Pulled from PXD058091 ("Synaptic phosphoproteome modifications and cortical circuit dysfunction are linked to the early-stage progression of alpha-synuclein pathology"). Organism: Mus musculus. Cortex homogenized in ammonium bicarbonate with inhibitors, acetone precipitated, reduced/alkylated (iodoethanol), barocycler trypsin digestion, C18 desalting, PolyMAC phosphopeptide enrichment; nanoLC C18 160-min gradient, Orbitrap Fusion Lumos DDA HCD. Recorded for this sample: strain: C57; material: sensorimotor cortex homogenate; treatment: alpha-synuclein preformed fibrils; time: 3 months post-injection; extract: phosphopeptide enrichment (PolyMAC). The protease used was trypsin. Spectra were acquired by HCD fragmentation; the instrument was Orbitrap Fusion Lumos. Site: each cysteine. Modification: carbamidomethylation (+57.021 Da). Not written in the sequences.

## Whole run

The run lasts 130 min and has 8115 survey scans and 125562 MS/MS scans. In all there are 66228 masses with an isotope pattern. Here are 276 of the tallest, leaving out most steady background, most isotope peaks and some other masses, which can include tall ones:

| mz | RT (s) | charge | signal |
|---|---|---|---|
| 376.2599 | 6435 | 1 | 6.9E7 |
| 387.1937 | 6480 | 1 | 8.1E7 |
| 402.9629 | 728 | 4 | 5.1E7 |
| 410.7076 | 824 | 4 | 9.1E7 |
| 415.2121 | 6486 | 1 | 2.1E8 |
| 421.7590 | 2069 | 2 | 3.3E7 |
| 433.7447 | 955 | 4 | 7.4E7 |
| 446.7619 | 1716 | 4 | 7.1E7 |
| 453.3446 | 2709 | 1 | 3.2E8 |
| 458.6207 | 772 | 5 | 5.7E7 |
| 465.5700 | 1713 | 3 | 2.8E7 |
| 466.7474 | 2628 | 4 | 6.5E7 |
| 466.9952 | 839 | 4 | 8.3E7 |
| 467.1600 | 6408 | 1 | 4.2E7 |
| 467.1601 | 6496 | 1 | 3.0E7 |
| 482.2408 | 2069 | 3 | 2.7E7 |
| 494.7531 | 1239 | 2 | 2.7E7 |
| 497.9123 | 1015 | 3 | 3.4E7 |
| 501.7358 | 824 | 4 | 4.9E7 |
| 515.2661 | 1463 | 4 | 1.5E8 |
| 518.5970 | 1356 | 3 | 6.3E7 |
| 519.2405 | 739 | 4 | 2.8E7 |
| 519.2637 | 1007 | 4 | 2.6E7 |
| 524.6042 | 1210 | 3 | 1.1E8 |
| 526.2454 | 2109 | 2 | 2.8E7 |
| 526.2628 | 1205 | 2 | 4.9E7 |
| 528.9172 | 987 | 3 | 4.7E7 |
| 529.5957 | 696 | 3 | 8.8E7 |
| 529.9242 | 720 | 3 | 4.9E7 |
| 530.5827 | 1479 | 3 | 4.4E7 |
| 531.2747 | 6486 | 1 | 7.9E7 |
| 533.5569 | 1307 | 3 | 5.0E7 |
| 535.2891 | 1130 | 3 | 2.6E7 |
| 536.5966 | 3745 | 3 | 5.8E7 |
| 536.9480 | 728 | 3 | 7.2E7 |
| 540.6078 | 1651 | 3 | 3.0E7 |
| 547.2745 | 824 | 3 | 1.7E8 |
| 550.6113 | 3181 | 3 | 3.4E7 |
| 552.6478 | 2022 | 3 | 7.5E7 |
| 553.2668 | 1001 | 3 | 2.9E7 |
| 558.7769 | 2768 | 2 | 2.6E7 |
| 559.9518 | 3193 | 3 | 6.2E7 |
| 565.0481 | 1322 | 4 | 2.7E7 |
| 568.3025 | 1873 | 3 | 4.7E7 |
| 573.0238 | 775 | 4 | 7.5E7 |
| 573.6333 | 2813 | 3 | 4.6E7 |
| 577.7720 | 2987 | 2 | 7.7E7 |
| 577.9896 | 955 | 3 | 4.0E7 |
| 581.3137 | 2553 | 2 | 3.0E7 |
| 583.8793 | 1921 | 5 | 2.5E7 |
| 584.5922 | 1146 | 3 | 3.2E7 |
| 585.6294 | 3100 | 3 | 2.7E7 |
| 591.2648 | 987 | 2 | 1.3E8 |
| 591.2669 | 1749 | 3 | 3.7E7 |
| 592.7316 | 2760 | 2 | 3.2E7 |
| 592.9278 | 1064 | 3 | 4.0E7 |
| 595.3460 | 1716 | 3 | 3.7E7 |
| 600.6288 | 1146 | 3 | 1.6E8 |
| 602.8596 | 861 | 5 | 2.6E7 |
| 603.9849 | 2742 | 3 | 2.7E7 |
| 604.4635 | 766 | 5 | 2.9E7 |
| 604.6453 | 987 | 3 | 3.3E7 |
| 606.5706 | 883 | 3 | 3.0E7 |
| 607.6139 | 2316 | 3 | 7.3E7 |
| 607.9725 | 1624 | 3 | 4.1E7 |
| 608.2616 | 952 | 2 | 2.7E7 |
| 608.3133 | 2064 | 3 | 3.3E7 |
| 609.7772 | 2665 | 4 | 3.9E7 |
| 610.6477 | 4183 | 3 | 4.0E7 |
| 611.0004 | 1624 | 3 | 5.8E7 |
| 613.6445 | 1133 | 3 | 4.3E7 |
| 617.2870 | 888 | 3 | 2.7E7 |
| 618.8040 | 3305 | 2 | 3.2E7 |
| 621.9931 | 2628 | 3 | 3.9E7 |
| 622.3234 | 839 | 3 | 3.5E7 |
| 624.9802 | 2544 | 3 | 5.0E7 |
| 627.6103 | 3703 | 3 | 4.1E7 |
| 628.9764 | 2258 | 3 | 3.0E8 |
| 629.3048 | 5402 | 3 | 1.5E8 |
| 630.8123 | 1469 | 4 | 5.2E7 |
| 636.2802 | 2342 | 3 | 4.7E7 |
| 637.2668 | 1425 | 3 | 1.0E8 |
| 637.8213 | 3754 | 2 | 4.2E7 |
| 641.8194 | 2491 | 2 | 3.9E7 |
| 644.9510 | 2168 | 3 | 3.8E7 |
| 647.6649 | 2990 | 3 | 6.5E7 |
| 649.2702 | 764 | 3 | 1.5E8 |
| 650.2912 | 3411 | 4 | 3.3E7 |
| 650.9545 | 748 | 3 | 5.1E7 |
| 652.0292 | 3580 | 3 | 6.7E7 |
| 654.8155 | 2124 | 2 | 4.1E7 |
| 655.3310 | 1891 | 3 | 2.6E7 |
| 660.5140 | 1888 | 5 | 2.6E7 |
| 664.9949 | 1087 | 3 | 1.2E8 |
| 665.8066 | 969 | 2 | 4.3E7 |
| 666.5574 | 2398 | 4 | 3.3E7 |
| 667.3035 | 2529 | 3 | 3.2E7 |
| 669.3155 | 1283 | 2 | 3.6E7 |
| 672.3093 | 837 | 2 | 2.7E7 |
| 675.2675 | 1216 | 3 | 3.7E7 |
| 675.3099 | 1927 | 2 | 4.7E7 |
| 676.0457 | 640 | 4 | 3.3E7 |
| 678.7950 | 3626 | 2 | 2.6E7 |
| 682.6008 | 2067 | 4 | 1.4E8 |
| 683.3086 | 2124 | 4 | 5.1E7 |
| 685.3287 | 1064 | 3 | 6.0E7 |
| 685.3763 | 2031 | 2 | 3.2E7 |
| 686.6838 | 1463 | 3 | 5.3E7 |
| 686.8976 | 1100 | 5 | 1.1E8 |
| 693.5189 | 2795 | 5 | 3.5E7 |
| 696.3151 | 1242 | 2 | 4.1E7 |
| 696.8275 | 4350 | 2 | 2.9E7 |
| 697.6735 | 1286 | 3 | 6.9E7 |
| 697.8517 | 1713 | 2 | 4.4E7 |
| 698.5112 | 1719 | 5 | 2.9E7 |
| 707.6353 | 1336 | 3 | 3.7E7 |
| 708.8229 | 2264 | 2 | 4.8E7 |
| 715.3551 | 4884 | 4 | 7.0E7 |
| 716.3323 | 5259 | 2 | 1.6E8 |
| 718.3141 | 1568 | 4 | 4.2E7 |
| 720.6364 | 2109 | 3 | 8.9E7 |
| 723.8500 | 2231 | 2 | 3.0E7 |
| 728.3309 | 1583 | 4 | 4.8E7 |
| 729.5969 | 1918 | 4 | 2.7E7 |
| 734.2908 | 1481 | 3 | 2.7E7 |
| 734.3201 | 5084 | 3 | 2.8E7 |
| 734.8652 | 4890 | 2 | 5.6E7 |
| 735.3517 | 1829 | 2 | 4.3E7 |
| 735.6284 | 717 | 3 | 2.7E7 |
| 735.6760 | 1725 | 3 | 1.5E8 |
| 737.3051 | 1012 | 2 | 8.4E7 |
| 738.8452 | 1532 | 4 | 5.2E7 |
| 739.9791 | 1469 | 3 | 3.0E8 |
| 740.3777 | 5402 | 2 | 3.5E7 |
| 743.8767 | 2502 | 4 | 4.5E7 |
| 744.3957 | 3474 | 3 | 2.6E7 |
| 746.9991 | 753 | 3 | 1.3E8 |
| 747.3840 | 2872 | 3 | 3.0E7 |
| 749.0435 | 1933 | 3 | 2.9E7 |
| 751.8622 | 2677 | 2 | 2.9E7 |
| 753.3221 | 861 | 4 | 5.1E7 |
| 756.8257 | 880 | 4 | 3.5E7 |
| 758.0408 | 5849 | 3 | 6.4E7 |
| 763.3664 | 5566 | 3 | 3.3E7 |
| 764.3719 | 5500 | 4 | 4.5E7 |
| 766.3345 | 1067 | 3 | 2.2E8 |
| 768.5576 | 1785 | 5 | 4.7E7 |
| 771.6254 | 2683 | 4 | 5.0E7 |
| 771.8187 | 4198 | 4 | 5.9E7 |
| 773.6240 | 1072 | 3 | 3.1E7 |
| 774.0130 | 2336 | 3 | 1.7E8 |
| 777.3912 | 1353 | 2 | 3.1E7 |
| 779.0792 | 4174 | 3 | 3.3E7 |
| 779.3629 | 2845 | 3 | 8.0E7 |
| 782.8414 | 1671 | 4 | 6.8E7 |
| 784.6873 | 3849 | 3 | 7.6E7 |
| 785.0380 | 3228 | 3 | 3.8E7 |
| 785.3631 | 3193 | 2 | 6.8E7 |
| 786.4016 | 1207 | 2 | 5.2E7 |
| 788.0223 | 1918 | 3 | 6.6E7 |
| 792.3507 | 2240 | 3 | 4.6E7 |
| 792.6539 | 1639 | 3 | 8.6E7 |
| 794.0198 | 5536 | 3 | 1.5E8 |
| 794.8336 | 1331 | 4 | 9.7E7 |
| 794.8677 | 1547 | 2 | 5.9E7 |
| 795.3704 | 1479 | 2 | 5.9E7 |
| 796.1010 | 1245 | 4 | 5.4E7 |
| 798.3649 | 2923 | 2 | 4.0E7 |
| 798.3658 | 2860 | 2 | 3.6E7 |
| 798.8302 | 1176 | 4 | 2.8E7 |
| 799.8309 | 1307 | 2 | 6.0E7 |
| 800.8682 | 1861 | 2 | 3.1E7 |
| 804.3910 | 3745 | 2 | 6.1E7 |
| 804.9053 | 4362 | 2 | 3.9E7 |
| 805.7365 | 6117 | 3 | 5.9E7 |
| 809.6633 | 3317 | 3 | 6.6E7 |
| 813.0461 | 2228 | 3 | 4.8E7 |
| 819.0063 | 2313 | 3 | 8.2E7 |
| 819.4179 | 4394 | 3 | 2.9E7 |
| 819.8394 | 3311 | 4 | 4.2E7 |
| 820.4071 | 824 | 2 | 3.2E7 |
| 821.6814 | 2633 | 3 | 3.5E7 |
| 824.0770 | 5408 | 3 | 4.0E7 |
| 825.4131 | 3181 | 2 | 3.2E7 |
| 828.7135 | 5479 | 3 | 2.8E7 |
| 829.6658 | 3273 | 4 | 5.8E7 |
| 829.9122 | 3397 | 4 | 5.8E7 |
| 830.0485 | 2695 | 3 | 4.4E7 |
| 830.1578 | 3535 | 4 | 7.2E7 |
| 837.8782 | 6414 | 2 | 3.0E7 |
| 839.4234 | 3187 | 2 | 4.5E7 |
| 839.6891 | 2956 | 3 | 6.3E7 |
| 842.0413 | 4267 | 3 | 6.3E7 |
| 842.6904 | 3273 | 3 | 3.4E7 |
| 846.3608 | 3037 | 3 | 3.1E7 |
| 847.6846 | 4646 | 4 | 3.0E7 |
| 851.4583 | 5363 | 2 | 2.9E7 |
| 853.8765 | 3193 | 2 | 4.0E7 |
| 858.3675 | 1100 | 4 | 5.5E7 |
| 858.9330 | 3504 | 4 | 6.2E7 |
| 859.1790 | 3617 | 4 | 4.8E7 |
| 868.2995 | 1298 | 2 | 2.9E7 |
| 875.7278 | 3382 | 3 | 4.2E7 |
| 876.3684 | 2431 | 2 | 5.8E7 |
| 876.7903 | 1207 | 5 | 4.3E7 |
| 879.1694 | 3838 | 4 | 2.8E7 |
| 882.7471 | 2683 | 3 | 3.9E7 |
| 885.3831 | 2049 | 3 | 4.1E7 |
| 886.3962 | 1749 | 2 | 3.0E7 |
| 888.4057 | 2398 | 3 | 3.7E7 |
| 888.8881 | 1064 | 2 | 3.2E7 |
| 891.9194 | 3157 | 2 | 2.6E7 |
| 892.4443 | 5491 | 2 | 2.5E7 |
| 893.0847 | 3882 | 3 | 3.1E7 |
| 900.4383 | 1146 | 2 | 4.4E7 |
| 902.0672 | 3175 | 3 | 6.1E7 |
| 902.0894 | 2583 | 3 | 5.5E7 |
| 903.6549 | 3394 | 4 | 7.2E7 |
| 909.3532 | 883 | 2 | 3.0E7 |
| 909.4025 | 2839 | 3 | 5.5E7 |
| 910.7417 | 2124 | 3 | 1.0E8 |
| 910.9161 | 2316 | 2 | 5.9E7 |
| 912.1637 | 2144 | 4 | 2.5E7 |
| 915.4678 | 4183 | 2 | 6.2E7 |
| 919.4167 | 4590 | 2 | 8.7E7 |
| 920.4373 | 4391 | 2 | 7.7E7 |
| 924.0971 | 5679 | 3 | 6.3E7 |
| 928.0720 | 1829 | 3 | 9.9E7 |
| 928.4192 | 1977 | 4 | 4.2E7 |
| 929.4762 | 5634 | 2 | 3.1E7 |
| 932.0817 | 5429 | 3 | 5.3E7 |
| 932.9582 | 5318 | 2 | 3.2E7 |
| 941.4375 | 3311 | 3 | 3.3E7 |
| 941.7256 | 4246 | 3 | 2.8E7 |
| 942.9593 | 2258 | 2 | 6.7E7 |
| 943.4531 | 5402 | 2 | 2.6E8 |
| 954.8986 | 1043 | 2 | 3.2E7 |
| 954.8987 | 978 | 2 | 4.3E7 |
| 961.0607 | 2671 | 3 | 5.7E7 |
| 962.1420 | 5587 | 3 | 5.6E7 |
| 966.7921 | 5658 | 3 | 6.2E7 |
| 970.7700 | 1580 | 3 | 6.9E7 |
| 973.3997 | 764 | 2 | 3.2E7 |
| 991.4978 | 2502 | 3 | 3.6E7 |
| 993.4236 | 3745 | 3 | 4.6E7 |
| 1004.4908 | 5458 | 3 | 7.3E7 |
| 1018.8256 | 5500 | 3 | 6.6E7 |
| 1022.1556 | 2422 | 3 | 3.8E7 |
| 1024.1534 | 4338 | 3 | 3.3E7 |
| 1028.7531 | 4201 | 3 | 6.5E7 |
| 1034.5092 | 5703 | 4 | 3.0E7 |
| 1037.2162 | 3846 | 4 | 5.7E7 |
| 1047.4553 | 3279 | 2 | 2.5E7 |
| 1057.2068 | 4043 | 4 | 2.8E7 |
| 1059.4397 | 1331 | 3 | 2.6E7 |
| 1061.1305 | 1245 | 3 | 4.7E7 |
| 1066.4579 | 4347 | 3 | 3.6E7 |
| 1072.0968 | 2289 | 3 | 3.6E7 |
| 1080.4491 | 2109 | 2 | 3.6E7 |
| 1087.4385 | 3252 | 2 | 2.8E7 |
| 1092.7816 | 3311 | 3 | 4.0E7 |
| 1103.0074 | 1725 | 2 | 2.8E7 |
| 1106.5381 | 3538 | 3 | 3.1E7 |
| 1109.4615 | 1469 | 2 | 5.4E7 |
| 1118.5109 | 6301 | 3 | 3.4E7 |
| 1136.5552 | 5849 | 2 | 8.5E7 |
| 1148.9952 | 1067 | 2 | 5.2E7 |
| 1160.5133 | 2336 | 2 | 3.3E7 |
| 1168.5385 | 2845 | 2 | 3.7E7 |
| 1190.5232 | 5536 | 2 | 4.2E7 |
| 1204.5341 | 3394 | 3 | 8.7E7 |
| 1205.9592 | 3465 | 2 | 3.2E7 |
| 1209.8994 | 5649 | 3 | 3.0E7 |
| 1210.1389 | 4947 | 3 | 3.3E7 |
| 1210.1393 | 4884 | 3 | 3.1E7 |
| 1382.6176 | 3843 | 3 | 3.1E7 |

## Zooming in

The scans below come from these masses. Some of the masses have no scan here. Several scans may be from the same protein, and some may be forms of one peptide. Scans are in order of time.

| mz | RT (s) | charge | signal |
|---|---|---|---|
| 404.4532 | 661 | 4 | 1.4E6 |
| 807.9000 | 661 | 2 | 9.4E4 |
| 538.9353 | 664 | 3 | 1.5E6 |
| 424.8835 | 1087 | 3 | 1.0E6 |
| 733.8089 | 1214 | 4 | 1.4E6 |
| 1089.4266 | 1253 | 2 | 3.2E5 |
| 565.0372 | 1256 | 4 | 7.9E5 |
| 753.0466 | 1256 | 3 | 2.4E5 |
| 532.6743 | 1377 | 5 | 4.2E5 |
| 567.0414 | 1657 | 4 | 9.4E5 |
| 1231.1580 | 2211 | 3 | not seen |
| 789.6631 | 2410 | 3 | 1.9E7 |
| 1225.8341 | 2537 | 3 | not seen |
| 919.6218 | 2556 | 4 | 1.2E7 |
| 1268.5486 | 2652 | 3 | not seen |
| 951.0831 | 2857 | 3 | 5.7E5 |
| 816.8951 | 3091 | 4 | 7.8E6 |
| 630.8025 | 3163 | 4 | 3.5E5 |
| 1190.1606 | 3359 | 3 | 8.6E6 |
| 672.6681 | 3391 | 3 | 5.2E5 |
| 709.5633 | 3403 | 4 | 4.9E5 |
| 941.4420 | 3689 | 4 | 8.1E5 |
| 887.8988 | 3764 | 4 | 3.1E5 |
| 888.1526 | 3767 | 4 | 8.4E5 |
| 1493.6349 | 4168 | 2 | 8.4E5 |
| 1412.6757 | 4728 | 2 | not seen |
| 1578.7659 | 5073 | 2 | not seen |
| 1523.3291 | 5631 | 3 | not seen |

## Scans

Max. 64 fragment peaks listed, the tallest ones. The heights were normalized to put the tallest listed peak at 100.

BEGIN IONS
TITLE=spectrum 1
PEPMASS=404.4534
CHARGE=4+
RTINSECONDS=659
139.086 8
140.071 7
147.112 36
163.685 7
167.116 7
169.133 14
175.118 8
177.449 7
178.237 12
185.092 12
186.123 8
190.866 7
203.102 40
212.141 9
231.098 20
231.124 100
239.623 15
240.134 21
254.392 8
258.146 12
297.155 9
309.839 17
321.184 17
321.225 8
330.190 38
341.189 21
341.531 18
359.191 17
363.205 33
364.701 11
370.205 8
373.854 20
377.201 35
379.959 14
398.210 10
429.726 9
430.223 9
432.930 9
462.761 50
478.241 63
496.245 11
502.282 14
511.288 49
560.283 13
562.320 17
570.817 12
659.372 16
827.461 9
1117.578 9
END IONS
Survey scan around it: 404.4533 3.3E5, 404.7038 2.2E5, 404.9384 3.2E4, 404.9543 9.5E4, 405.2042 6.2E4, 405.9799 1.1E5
Assignments: y1 (147.112), GK internal (186.123), a2 (203.102), b2 (231.098), b4-H2O^2+ (239.623), y2-H2O (258.146), b5^2+ (297.155), y6-H2O^2+ (321.184), y6^2+ (330.190), b3 (359.191), y7-H3PO4^2+ (364.701), y10^3+ (373.854), y3 (377.201), precursor-H3PO4^4+ (379.959), b8-H3PO4^2+ (429.726), b8-H3PO4^2+ iso1 (430.223), y9-H3PO4^2+ (462.761), b4-H2O (478.241), b4 (496.245), y10-H3PO4^2+ (511.288), y10^2+ (560.283), y5 (562.320), b11-H3PO4^2+ (570.817), y6 (659.372), y8-H3PO4 (827.461)
Call: TEKHPPVS(ph)PGKTEK
Est. probability: 99%
Lower-ranked matches: none

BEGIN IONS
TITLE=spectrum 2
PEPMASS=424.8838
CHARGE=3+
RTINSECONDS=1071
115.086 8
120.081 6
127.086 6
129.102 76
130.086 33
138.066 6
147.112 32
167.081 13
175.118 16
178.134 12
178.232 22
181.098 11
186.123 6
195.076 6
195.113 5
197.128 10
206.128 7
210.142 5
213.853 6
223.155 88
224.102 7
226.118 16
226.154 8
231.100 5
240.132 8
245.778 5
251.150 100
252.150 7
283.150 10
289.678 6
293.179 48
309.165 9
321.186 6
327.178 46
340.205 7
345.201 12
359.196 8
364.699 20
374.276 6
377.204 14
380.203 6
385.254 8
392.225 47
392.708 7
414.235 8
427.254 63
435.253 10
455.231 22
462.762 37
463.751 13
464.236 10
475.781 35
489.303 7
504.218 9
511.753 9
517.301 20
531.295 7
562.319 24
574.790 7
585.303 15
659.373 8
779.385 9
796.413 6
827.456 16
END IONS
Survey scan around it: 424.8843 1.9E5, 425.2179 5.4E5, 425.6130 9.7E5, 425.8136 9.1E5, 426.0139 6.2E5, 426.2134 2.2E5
Assignments: y1-H2O (129.102), y1-NH3 (130.086), y1 (147.112), a2 (223.155), b2 (251.150), y6-H2O^2+ (321.186), y3-H2O (359.196), y7-H3PO4^2+ (364.699), y3 (377.204), precursor-H3PO4^3+ (392.225), y8-H3PO4^2+ (414.235), y9-H3PO4^2+ (462.762), y9^2+ (511.753), y5 (562.319), y6 (659.373), y8-H3PO4 (827.456)
Call: HLPVS(ph)PGKTEK
Est. probability: 99%
Lower-ranked matches: none

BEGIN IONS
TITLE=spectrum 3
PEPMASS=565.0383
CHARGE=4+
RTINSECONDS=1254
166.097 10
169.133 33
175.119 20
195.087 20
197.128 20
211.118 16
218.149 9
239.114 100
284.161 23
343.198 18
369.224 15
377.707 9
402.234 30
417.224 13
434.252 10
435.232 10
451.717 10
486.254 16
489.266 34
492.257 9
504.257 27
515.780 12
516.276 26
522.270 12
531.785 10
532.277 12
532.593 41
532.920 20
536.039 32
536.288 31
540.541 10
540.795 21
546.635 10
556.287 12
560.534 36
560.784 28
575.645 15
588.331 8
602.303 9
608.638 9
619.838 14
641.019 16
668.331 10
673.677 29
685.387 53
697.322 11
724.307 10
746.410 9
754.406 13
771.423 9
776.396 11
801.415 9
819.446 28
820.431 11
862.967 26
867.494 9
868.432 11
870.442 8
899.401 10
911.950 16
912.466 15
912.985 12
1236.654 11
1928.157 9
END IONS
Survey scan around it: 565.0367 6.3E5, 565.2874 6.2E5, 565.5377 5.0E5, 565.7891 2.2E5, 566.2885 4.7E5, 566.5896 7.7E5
Assignments: PV-CO internal (169.133), PV internal (197.128), a2 (211.118), y2 (218.149), b2 (239.114), PVS internal (284.161), y7^2+ (343.198), y8-H3PO4^2+ (377.707), y4 (402.234), b4-H2O (417.224), y9-H3PO4^2+ (434.252), b4 (435.232), y5 (489.266), b5-H2O (504.257), b5 (522.270), precursor-H3PO4^4+ (540.541), precursor-H3PO4^4+ iso1 (540.795), precursor-H2O^4+ (560.534), precursor-NH3^4+ (560.784), y6 (588.331), y12-H3PO4^2+ (619.838), y19^3+ (673.677), y7 (685.387), y8-H3PO4 (754.406), y14^2+ (776.396), y16-H3PO4^2+ (819.446), y17-H3PO4^2+ (862.967), y9-H3PO4 (867.494), y16^2+ (868.432), y17^2+ (911.950)
Call: HTPVSPSSKNEKLS(ph)PVSPSAK
Est. probability: 99%
Lower-ranked matches: none

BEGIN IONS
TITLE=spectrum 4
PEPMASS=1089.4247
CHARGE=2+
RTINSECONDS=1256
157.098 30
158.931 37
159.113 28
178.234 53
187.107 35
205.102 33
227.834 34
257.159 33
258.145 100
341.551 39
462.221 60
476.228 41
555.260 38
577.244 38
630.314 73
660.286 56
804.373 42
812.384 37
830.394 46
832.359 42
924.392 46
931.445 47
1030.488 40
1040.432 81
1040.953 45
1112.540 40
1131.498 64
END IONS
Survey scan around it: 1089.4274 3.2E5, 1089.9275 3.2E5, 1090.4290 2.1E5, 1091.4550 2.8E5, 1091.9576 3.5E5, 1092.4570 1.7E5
Assignments: a2 (159.113), b2 (187.107), y2-H2O (257.159), y2-NH3 (258.145), y5 (630.314), y7 (804.373), y9 (1030.488), precursor-H3PO4^2+ (1040.432)
Call: SVYSGQDDES(ph)PESSPEEQK
Est. probability: 50%
Lower-ranked matches: something else 50%

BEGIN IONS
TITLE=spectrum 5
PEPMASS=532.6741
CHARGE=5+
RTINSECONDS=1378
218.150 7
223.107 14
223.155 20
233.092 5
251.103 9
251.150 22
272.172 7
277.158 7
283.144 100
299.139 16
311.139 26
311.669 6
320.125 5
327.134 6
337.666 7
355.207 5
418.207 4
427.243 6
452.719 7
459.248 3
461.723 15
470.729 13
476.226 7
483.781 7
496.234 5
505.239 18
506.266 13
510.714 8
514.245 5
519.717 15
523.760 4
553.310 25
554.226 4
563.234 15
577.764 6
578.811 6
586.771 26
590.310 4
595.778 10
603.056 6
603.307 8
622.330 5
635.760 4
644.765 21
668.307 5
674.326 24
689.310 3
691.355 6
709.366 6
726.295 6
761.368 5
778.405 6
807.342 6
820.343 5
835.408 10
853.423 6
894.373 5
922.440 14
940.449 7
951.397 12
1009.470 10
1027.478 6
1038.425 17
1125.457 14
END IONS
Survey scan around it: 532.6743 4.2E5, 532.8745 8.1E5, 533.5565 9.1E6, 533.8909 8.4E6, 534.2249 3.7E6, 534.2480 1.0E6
Assignments: a2 (223.155), b2 (251.150), y10^2+ (506.266), y12^2+ (590.310), b12-NH3^2+ (668.307)
Call: HLPGS(ph)PSIRTPEKPAPGSATGKHEK
Est. probability: 40%
Lower-ranked matches: HLPGSPSIRT(ph)PEKPAPGSATGKHEK 10%; HLPGSPS(ph)IRTPEKPAPGSATGKHEK 5%; something else 45%

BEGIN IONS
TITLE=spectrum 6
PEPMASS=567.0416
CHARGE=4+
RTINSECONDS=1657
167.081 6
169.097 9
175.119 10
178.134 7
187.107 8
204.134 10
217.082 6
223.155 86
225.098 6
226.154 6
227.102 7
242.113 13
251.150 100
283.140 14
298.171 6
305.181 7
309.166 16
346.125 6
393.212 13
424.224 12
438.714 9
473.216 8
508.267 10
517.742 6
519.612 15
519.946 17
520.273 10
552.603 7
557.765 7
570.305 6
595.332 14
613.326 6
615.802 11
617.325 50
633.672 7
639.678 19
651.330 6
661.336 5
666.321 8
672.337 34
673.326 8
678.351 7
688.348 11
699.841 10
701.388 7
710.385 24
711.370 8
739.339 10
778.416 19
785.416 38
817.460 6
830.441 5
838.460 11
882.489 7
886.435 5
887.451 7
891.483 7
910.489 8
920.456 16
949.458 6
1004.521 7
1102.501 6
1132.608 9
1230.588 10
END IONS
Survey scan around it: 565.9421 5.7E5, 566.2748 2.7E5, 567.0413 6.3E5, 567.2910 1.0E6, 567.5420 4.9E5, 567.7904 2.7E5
Assignments: PA internal (169.097), y2-NH3 (187.107), y2 (204.134), a2 (223.155), KP internal (226.154), PE internal (227.102), PGS internal (242.113), b2 (251.150), y3 (305.181), y7^2+ (309.166), y9^2+ (393.212), y6 (520.273), y12^2+ (570.305), y7 (617.325), y20^3+ (672.337), y9 (785.416), y17-H3PO4^2+ (838.460), y17^2+ (887.451), y19-H3PO4^2+ (910.489)
Call: HLPGSPSIRT(ph)PEKPAPGSATGK
Est. probability: 45%
Lower-ranked matches: HLPGSPS(ph)IRTPEKPAPGSATGK 25%; HLPGS(ph)PSIRTPEKPAPGSATGK 20%

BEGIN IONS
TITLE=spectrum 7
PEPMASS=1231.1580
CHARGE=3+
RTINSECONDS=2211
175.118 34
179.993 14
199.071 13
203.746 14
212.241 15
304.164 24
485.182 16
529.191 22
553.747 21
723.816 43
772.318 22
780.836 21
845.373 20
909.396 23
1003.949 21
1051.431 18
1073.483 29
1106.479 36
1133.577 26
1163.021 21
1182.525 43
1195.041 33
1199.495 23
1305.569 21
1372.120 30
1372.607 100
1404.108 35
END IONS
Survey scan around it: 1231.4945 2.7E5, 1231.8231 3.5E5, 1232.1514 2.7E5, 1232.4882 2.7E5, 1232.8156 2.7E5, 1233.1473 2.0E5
Assignments: y1 (175.118), b2-H3PO4 (199.071), y2 (304.164), y8^2+ (553.747), y11^2+ (723.816), y12-NH3^2+ (772.318), y12^2+ (780.836), y14^2+ (909.396), y8 (1106.479), y23^2+ (1404.108)
Call: ES(ph)ESDQEPEEEIGM(ox)TSEKNPQDEQERMEER
Est. probability: 60%
Lower-ranked matches: ESES(ph)DQEPEEEIGM(ox)TSEKNPQDEQERMEER 30%

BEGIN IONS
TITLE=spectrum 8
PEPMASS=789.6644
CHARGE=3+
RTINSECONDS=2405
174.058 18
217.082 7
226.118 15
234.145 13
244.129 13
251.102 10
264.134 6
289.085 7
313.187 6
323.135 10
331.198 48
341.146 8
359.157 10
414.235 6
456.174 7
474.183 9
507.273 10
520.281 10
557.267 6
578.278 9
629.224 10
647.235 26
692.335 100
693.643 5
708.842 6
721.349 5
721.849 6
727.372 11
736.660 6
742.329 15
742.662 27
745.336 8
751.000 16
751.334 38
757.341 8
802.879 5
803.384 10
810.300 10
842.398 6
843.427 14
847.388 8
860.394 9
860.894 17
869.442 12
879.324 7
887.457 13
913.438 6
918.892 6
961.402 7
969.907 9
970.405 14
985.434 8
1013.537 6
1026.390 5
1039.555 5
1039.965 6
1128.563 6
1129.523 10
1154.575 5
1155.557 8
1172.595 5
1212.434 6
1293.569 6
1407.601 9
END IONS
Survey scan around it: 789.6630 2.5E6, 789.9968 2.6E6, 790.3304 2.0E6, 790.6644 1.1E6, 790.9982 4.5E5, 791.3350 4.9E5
Assignments: y2 (234.145), y3-H2O (313.187), y3 (331.198), y9 (913.438), b18-H3PO4^2+ (969.907), b18-H3PO4^2+ iso1 (970.405), y11 (1155.557)
Call: S(ph)M(ox)SRGSSFM(ox)ELEGDPGQQPSK
Est. probability: 30%
Lower-ranked matches: SM(ox)SRGSS(ph)FM(ox)ELEGDPGQQPSK 5%; SM(ox)SRGS(ph)SFM(ox)ELEGDPGQQPSK 5%; SM(ox)S(ph)RGSSFM(ox)ELEGDPGQQPSK 5%; something else 55%

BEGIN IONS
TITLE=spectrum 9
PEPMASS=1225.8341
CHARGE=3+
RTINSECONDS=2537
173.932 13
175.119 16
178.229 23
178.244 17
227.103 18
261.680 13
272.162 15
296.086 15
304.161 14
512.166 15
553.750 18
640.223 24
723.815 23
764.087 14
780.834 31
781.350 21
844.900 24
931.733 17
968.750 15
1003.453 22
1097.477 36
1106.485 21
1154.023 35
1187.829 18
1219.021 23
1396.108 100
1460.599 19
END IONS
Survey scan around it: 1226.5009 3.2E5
Assignments: y1 (175.119), EP internal (227.103), y2 (304.161), y8^2+ (553.750), y11^2+ (723.815), y12^2+ (780.834), y16^2+ (1003.453), y18^2+ (1097.477), y8 (1106.485), y19^2+ (1154.023), y23^2+ (1396.108)
Call: ESES(ph)DQEPEEEIGMTSEKNPQDEQERMEER
Est. probability: 45%
Lower-ranked matches: ES(ph)ESDQEPEEEIGMTSEKNPQDEQERMEER 45%

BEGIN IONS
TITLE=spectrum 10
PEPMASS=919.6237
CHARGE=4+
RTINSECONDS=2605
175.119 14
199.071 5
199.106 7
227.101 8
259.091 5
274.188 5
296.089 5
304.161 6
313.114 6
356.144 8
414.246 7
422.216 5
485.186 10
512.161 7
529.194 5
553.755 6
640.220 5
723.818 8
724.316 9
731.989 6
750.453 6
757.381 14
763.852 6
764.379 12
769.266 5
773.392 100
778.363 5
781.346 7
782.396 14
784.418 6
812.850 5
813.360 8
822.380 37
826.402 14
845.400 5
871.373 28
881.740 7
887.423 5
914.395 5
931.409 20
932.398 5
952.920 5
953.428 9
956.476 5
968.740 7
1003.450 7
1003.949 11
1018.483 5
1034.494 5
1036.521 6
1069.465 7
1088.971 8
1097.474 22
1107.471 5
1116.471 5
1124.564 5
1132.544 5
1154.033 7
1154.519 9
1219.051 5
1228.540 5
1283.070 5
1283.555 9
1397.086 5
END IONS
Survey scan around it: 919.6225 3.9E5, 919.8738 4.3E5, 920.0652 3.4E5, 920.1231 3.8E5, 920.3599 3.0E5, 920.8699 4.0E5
Assignments: y1 (175.119), b2-H3PO4 (199.071), y2 (304.161), y8^2+ (553.755), y11^2+ (723.818), y11^2+ iso1 (724.316), y18^3+ (731.989), y15^2+ (952.920), y15^2+ iso1 (953.428), y16^2+ (1003.450), y16^2+ iso1 (1003.949), y18-NH3^2+ (1088.971), y18^2+ (1097.474), y19^2+ (1154.033), y21^2+ (1283.070)
Call: ES(ph)ESDQEPEEEIGMTSEKNPQDEQERMEER
Est. probability: 50%
Lower-ranked matches: ESES(ph)DQEPEEEIGMTSEKNPQDEQERMEER 35%

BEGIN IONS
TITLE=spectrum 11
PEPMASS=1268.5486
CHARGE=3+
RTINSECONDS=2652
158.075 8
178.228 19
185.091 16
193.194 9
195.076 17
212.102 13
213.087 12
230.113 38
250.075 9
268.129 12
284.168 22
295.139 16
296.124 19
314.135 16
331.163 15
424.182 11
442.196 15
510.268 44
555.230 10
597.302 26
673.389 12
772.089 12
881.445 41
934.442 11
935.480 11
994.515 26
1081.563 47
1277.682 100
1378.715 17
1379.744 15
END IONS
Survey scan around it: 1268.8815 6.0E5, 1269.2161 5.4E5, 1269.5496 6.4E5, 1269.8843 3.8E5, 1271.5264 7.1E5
Assignments: PS internal (185.091), TQ-H2O internal (212.102), b2-H2O (213.087), TQ internal (230.113), y2 (284.168), b3-H2O (314.135), TTQ internal (331.163), b4-H2O (442.196), y4 (510.268), y5 (597.302), y8 (881.445), y9 (994.515), y10 (1081.563), y12 (1277.682), y13 (1378.715)
Call: ETTQPETCDGHGCETVS(ph)PSNSATPVSLGVQSPEHK
Est. probability: 25%
Lower-ranked matches: ETTQPETCDGHGCETVSPS(ph)NSATPVSLGVQSPEHK 10%; ETTQPETCDGHGCETVSPSNS(ph)ATPVSLGVQSPEHK 5%; ETTQPETCDGHGCETVSPSNSAT(ph)PVSLGVQSPEHK 5%; something else 55%

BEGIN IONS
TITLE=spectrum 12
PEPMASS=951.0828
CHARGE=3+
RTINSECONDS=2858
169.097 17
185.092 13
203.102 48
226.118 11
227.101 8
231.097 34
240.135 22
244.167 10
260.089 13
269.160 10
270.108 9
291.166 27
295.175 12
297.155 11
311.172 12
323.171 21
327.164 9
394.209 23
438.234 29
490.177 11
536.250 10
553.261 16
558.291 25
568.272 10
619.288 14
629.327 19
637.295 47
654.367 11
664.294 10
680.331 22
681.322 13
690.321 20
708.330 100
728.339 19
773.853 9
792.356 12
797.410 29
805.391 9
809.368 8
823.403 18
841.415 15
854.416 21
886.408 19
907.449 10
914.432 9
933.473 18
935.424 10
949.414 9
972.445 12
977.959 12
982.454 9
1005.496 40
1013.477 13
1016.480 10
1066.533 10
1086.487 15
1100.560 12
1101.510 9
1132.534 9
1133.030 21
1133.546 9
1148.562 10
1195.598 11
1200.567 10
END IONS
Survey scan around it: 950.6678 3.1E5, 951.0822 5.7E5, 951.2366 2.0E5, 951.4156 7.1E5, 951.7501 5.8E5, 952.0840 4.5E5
Assignments: a2 (203.102), b2 (231.097), PAA internal (240.135), GDS internal (260.089), b3-H2O (270.108), y3 (291.166), PAAA internal (311.172), SPAA internal (327.164), y4 (438.234), b5 (490.177), y5 (553.261), PVQQD internal (568.272), y6-NH3 (664.294), y6 (681.322), y13^2+ (773.853), y7-NH3 (792.356), y7 (809.368), y15^2+ (886.408), b11-H3PO4 (982.454), y9 (1005.496), y21-H3PO4^2+ (1132.534), y21-H3PO4^2+ iso1 (1133.030)
Call: TEGDSPAAALS(ph)PQM(ox)HQEPVQQDFSGK
Est. probability: 85%
Lower-ranked matches: something else 15%

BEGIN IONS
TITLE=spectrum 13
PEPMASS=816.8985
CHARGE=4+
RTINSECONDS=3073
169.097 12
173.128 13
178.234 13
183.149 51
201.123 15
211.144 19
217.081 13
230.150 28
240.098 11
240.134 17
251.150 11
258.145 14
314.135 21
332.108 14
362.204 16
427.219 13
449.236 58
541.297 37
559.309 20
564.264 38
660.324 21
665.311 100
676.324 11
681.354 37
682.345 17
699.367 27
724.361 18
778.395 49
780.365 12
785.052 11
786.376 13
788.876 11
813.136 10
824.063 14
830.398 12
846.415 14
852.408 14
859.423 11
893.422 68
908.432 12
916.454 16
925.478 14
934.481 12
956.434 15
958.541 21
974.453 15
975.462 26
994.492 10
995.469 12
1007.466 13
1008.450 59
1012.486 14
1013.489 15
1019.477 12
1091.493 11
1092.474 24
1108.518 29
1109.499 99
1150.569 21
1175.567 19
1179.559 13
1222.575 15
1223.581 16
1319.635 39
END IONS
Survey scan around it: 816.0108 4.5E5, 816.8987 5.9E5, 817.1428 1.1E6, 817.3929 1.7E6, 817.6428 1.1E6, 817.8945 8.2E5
Assignments: y2-NH3 (258.145), b3-H2O (314.135), y3 (362.204), PTDI internal (427.219), y4 (449.236), b5-H2O (541.297), b5 (559.309), y5 (564.264), y6 (665.311), b7-H3PO4 (699.367), y7 (778.395), y8 (893.422), y9 (1007.466), b18-H2O^2+ (1013.489), y10-NH3 (1091.493), y10 (1108.518)
Call: ETTKVGT(ph)PTDIHSEKELPITNDITDSSQK
Est. probability: 65%
Lower-ranked matches: ETTKVGTPT(ph)DIHSEKELPITNDITDSSQK 10%; ETTKVGTPTDIHS(ph)EKELPITNDITDSSQK 5%; something else 20%

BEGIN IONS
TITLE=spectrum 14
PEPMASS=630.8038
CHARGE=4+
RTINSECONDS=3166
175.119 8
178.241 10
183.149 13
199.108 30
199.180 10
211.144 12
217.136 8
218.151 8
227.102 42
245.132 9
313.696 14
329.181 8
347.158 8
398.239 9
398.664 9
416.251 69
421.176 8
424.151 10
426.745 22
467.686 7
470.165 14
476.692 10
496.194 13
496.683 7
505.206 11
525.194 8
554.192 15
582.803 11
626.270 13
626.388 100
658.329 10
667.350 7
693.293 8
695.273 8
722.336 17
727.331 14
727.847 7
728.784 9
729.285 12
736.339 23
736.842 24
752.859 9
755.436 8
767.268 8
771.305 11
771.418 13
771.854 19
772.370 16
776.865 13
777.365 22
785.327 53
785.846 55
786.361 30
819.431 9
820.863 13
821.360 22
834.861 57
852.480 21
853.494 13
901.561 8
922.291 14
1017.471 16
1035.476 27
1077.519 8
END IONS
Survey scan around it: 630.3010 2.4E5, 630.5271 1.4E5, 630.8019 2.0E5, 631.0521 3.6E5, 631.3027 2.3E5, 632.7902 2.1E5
Assignments: y2 (218.151), y6^2+ (313.696), y4-H2O (398.239), y4 (416.251), y8^2+ (426.745), y6 (626.388), b13^2+ (728.784), b13^2+ iso1 (729.285), b14-H3PO4^2+ (736.339), b14-H3PO4^2+ iso1 (736.842), y7 (755.436), b7-H2O (767.268), b14^2+ (785.327), b8-H3PO4 (786.361), b15^2+ (834.861), y8 (852.480)
Call: KGS(ph)SEESVDEDRGLVPEPLPTAK
Est. probability: 35%
Lower-ranked matches: KGSS(ph)EESVDEDRGLVPEPLPTAK 35%; KGSSEES(ph)VDEDRGLVPEPLPTAK 15%

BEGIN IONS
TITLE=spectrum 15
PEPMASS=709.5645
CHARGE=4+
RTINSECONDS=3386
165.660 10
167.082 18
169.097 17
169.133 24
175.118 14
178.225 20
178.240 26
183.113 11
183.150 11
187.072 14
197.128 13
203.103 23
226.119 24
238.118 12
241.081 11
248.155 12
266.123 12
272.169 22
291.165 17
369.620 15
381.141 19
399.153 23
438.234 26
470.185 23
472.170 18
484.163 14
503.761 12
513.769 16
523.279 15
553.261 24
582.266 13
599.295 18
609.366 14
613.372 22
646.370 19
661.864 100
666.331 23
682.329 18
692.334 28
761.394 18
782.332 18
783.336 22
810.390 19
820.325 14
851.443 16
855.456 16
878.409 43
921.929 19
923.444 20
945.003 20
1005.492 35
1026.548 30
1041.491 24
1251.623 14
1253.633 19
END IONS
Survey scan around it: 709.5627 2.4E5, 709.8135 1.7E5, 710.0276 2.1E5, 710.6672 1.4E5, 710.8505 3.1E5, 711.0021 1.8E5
Compared with scan 12, this peptide measures about 16.00 Da lighter. Shared peaks include that scan's y3, y4, y5 and y9. Shifted by that mass, divided by the ion's charge: scan 12's y15^2+ to 878.409.
Assignments: a2 (203.103), y3 (291.165), y4 (438.234), b5-H3PO4 (472.170), y5 (553.261), b9-H3PO4 (782.332), y15^2+ (878.409), y16^2+ (921.929), y9 (1005.492)
Call: TEGDS(ph)PAAALSPQMHQEPVQQDFSGK
Est. probability: 60%
Lower-ranked matches: T(ph)EGDSPAAALSPQMHQEPVQQDFSGK 30%

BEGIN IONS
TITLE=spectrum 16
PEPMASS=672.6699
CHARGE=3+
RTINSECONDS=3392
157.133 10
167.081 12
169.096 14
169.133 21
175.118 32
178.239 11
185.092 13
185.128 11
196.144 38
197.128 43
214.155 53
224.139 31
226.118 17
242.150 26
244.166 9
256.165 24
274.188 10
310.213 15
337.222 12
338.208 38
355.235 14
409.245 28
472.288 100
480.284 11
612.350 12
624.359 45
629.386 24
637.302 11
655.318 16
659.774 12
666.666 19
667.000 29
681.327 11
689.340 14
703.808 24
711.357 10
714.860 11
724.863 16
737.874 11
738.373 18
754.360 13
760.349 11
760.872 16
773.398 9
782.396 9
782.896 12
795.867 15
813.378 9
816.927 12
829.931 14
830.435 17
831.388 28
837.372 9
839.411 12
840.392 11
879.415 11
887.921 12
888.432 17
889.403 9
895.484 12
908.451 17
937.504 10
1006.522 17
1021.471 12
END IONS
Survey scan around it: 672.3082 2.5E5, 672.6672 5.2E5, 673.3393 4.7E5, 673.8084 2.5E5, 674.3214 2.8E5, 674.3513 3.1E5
Assignments: LA-CO internal (157.133), y1 (175.118), LA internal (185.128), a2 (214.155), b2-H2O (224.139), b2 (242.150), LAA internal (256.165), y2 (274.188), b3-H2O (337.222), b3-NH3 (338.208), b3 (355.235), b4-NH3 (409.245), y4 (472.288), b5-NH3 (480.284), y11-NH3^2+ (659.774), precursor-H2O^3+ (666.666), precursor-NH3^3+ (667.000), y12^2+ (703.808), y13-H3PO4^2+ (711.357), y13^2+ (760.349), y15-H3PO4^2+ (782.396), y15-H3PO4^2+ iso1 (782.896), y14^2+ (795.867), y15^2+ (831.388), y16-NH3^2+ (879.415), y16^2+ (887.921), y17-H3PO4^2+ (895.484), y8-H3PO4 (908.451)
Call: QLLAALAQSNHDTT(ph)PTVR
Est. probability: 55%
Lower-ranked matches: QLLAALAQSNHDT(ph)TPTVR 40%

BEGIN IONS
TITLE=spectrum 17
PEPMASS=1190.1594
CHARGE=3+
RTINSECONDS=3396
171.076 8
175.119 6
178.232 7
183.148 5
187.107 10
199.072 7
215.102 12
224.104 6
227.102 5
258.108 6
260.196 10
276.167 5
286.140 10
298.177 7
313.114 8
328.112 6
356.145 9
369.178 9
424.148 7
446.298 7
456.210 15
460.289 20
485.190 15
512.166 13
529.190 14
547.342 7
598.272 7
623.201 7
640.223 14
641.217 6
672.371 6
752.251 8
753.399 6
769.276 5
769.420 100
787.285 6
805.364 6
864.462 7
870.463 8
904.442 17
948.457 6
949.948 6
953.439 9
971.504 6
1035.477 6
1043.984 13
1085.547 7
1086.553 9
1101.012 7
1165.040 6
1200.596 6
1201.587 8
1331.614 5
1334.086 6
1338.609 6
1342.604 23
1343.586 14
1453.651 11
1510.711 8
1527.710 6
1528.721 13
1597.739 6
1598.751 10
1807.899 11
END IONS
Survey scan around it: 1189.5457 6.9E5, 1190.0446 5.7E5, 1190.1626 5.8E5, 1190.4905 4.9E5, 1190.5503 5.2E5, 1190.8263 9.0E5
Assignments: b2-H2O (199.072), y2 (260.196), b3-H2O (328.112), y4 (446.298), y5 (547.342), y8 (864.462), y12 (1338.609), y13 (1453.651)
Call: ESESDQEPEEEIGMT(ph)SEKN(deam)DETESTETSVLK
Est. probability: 15%
Lower-ranked matches: ESESDQEPEEEIGMTS(ph)EKNDETESTETSVLK at M+1 15%; ES(ph)ESDQEPEEEIGMTSEKNDETESTETSVLK at M+1 10%; ESES(ph)DQEPEEEIGMTSEKNDETESTETSVLK at M+1 10%; something else 50%

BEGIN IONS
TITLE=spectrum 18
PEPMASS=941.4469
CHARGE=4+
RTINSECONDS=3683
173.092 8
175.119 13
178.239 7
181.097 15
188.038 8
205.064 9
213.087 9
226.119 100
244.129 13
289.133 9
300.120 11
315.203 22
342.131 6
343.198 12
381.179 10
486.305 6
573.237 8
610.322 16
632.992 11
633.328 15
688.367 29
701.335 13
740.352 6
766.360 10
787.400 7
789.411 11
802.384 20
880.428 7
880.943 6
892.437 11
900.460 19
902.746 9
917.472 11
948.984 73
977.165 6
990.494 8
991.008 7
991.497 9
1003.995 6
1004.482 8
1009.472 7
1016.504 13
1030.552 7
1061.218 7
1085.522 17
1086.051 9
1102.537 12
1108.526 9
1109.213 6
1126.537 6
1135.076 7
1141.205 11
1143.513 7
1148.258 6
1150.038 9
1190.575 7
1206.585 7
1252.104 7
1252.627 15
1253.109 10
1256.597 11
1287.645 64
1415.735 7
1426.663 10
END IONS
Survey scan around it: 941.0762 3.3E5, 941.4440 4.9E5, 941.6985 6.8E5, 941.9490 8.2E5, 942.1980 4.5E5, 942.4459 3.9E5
Assignments: b2 (173.092), y1 (175.119), PD internal (213.087), b3-H2O (226.119), b3 (244.129), CK internal (289.133), PDS internal (300.120), a4 (315.203), PED internal (342.131), b4 (343.198), PPEG internal (381.179), PDSLC internal (573.237), PPEGTK internal (610.322), y17^3+ (632.992), y17^3+ iso1 (633.328), y6 (688.367), PDSLCK internal (701.335), y14^2+ (787.400), y7 (789.411), y16^2+ (900.460), y8 (917.472), y17^2+ (948.984), y18-H3PO4^2+ (990.494), y9 (1030.552), y29^3+ (1108.526), b11-H2O (1126.537), y10 (1190.575), y11 (1287.645), y12 (1415.735)
Call: ATAVPDSLCKTPEDIST(ph)PPEGTKPCLQTPVTSER
Est. probability: 45%
Lower-ranked matches: ATAVPDSLCKT(ph)PEDISTPPEGTKPCLQTPVTSER 25%; ATAVPDS(ph)LCKTPEDISTPPEGTKPCLQTPVTSER 10%; ATAVPDSLCKTPEDIS(ph)TPPEGTKPCLQTPVTSER 5%

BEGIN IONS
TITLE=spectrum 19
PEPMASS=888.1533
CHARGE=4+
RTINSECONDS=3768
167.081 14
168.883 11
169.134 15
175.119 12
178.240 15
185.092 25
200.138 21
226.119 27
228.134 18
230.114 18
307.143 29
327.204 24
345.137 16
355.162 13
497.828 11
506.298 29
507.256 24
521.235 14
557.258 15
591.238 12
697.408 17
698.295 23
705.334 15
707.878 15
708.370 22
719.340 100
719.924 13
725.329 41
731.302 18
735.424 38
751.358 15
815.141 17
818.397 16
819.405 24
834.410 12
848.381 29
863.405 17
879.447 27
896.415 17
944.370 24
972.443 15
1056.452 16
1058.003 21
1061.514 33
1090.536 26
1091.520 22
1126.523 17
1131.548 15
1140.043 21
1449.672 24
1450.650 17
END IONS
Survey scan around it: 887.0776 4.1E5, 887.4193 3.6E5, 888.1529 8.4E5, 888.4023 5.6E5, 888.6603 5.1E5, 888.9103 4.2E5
Assignments: PGA internal (226.119), b2 (230.114), y2 (307.143), b3 (345.137), PGAE internal (355.162), y4 (507.256), y13^2+ (707.878), y6 (719.340), y7 (818.397), y7 iso1 (819.405), precursor-H3PO4^4+ (863.405), y16^2+ (879.447), y10 (1061.514)
Call: TQDQQEYYVTT(ph)PGAEVEDPQKATAVPDSLCK at M+1
Est. probability: 35%
Lower-ranked matches: TQDQQEY(ph)YVTTPGAEVEDPQKATAVPDSLCK at M+1 25%; TQDQQEYY(ph)VTTPGAEVEDPQKATAVPDSLCK at M+1 20%; TQDQQEYYVT(ph)TPGAEVEDPQKATAVPDSLCK at M+1 10%

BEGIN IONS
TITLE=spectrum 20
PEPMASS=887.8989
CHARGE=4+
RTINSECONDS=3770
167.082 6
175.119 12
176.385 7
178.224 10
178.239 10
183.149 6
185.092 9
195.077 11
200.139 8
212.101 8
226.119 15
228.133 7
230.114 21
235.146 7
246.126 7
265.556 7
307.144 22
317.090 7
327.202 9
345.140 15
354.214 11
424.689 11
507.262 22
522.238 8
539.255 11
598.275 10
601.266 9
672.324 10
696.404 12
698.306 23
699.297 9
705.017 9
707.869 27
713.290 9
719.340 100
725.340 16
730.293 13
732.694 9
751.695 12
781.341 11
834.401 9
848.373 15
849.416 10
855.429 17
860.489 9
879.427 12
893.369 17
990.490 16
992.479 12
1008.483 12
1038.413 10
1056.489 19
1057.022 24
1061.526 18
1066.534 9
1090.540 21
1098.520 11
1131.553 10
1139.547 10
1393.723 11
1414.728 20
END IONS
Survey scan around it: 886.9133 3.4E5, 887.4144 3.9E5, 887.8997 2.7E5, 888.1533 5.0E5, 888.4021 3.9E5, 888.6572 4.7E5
Assignments: KA internal (200.139), b2-H2O (212.101), PQ internal (226.119), b2 (230.114), y2 (307.144), b3 (345.140), PQK internal (354.214), y4 (507.262), b5 (601.266), y19^3+ (672.324), y13^2+ (707.869), y6 (719.340), b6 (730.293), y16^2+ (879.427), b7 (893.369), y9 (990.490), b8-H2O (1038.413), y10 (1061.526), y13 (1414.728)
Call: TQDQQEYYVTT(ph)PGAEVEDPQKATAVPDSLCK
Est. probability: 70%
Lower-ranked matches: TQDQQEYYVT(ph)TPGAEVEDPQKATAVPDSLCK 15%; something else 15%

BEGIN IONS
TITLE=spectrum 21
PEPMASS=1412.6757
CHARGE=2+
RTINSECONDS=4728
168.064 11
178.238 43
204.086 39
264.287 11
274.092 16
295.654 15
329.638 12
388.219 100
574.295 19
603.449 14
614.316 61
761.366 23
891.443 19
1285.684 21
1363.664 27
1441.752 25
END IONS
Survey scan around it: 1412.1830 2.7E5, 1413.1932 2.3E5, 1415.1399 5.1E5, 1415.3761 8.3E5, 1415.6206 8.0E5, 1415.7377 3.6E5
Assignments: y4 (388.219), b6 (574.295), y6 (614.316), y13 (1441.752)
Call: KAVGSMPTAGSAGS(ph)VPENLNLFPEPGSK at M+2
Est. probability: 30%
Lower-ranked matches: KAVGSMPTAGS(ph)AGSVPENLNLFPEPGSK at M+2 15%; KAVGSMPT(ph)AGSAGSVPENLNLFPEPGSK at M+2 10%; something else 45%

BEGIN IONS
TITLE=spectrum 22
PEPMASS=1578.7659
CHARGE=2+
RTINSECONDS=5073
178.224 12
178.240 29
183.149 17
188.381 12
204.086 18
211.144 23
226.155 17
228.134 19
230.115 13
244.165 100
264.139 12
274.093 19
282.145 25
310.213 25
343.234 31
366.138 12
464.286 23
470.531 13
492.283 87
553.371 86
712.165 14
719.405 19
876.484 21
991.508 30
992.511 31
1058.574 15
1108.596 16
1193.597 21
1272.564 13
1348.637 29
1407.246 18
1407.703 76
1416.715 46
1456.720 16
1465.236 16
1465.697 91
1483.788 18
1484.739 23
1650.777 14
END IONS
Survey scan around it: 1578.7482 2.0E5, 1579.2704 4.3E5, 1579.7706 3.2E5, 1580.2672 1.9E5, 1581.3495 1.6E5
Assignments: y2-H2O (226.155), b2 (228.134), y2 (244.165), PPS internal (282.145), PIV internal (310.213), y3 (343.234), PPSPL internal (492.283), y5 (553.371), b7 (719.405), y13 (1483.788), y14 (1650.777)
Call: VQPPSPLPSSIDSNSS(ph)PEEATQFQPIVPK
Est. probability: 60%
Lower-ranked matches: VQPPSPLPSSIDSNSSPEEAT(ph)QFQPIVPK 20%; something else 20%

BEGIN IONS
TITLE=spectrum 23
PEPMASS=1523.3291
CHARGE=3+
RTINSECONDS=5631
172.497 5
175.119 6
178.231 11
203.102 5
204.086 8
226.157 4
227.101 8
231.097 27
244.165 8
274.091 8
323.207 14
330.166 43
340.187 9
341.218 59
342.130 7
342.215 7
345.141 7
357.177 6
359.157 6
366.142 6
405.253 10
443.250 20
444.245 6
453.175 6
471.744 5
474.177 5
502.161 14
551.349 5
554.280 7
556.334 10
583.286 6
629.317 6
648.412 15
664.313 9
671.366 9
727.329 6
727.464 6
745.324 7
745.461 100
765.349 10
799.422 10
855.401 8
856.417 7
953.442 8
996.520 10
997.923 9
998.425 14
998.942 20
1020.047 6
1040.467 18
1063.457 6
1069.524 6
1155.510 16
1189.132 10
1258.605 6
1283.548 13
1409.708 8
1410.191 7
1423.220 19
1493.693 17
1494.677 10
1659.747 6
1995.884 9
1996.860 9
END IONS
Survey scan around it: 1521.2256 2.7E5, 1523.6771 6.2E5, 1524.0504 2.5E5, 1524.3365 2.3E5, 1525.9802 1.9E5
Assignments: y1 (175.119), y5 (664.313), y6 (765.349), y8 (953.442), y17^2+ (997.923), y17^2+ iso1 (998.425), y9 (1040.467), y18^2+ (1063.457), y10 (1155.510), y11 (1283.548), y13 (1493.693)
Call: EIAS(ph)PSS(ph)PVKVEVTITDQALESMPEDCPIQDSSTTMQTER at M+1
Est. probability: 30%
Lower-ranked matches: EIAS(ph)PSSPVKVEVT(ph)ITDQALESMPEDCPIQDSSTTMQTER at M+1 10%; EIAS(ph)PSSPVKVEVTITDQALES(ph)MPEDCPIQDSSTTMQTER at M+1 10%; EIAS(ph)PS(ph)SPVKVEVTITDQALESMPEDCPIQDSSTTMQTER at M+1 10%; something else 40%

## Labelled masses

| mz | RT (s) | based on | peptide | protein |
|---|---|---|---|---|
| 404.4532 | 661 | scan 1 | TEKHPPVS(ph)PGKTEK | Ank2 |
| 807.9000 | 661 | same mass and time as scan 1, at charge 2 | TEKHPPVS(ph)PGKTEK | Ank2 |
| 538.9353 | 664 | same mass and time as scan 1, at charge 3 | TEKHPPVS(ph)PGKTEK | Ank2 |
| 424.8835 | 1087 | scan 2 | HLPVS(ph)PGKTEK | Ank2 |
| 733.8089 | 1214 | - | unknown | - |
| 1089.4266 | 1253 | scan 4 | SVYSGQDDES(ph)PESSPEEQK (only a guess) | Ank2, if the peptide is right |
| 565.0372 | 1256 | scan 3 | HTPVSPSSKNEKLS(ph)PVSPSAK | Ank2 |
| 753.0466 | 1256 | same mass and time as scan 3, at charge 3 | HTPVSPSSKNEKLS(ph)PVSPSAK | Ank2 |
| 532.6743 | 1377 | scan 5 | HLPGS(ph)PSIRTPEKPAPGSATGKHEK (only a guess) | Ank2, if the peptide is right |
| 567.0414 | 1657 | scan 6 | HLPGSPSIRT(ph)PEKPAPGSATGK (site uncertain) | Ank2 |
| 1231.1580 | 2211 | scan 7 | ES(ph)ESDQEPEEEIGM(ox)TSEKNPQDEQERMEER (site uncertain) | a variant or close relative of Ank2 |
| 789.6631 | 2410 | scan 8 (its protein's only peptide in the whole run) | S(ph)M(ox)SRGSSFM(ox)ELEGDPGQQPSK (only a guess) | Gm94, if the peptide is right (rests on one peptide) |
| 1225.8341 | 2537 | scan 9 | ESES(ph)DQEPEEEIGMTSEKNPQDEQERMEER (site uncertain) | a variant or close relative of Ank2 |
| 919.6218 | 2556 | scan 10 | ES(ph)ESDQEPEEEIGMTSEKNPQDEQERMEER (site uncertain) | a variant or close relative of Ank2 |
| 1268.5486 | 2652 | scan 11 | ETTQPETCDGHGCETVS(ph)PSNSATPVSLGVQSPEHK (only a guess) | Ank2, if the peptide is right |
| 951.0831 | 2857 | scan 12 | TEGDSPAAALS(ph)PQM(ox)HQEPVQQDFSGK | Ank2 |
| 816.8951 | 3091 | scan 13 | ETTKVGT(ph)PTDIHSEKELPITNDITDSSQK (uncertain) | Ank2, if the peptide is right |
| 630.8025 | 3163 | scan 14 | KGS(ph)SEESVDEDRGLVPEPLPTAK (site uncertain) | Ank2 |
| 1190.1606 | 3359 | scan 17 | ESESDQEPEEEIGMT(ph)SEKN(deam)DETESTETSVLK (only a guess) | Ank2, if the peptide is right |
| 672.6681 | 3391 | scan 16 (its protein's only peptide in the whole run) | QLLAALAQSNHDTT(ph)PTVR (site uncertain) | Panx2 (rests on one peptide) |
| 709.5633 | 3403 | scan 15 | TEGDS(ph)PAAALSPQMHQEPVQQDFSGK (site uncertain) | Ank2 |
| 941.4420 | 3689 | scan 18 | ATAVPDSLCKTPEDIST(ph)PPEGTKPCLQTPVTSER (site uncertain) | Ank2 |
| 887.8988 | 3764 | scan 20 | TQDQQEYYVTT(ph)PGAEVEDPQKATAVPDSLCK (site uncertain) | Ank2 |
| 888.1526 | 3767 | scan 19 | TQDQQEYYVTT(ph)PGAEVEDPQKATAVPDSLCK at M+1 (site uncertain) | Ank2 |
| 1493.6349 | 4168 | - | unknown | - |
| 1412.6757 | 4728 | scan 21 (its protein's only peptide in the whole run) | KAVGSMPTAGSAGS(ph)VPENLNLFPEPGSK at M+2 (only a guess) | Smap2, if the peptide is right (rests on one peptide) |
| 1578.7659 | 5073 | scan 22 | VQPPSPLPSSIDSNSS(ph)PEEATQFQPIVPK (uncertain) | Ank2, if the peptide is right |
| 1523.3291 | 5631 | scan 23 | EIAS(ph)PSS(ph)PVKVEVTITDQALESMPEDCPIQDSSTTMQTER at M+1 (only a guess) | Ank2, if the peptide is right |

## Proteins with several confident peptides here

- Scans 1, 2, 3, 6, 7, 9, 10, 12, 14, 15, 18, 19 and 20: 9 peptides of Ankyrin-2 (Ank2, Q8C8R3) or of its close relatives. Scans 4, 5, 11, 13, 17, 22 and 23 may belong here too.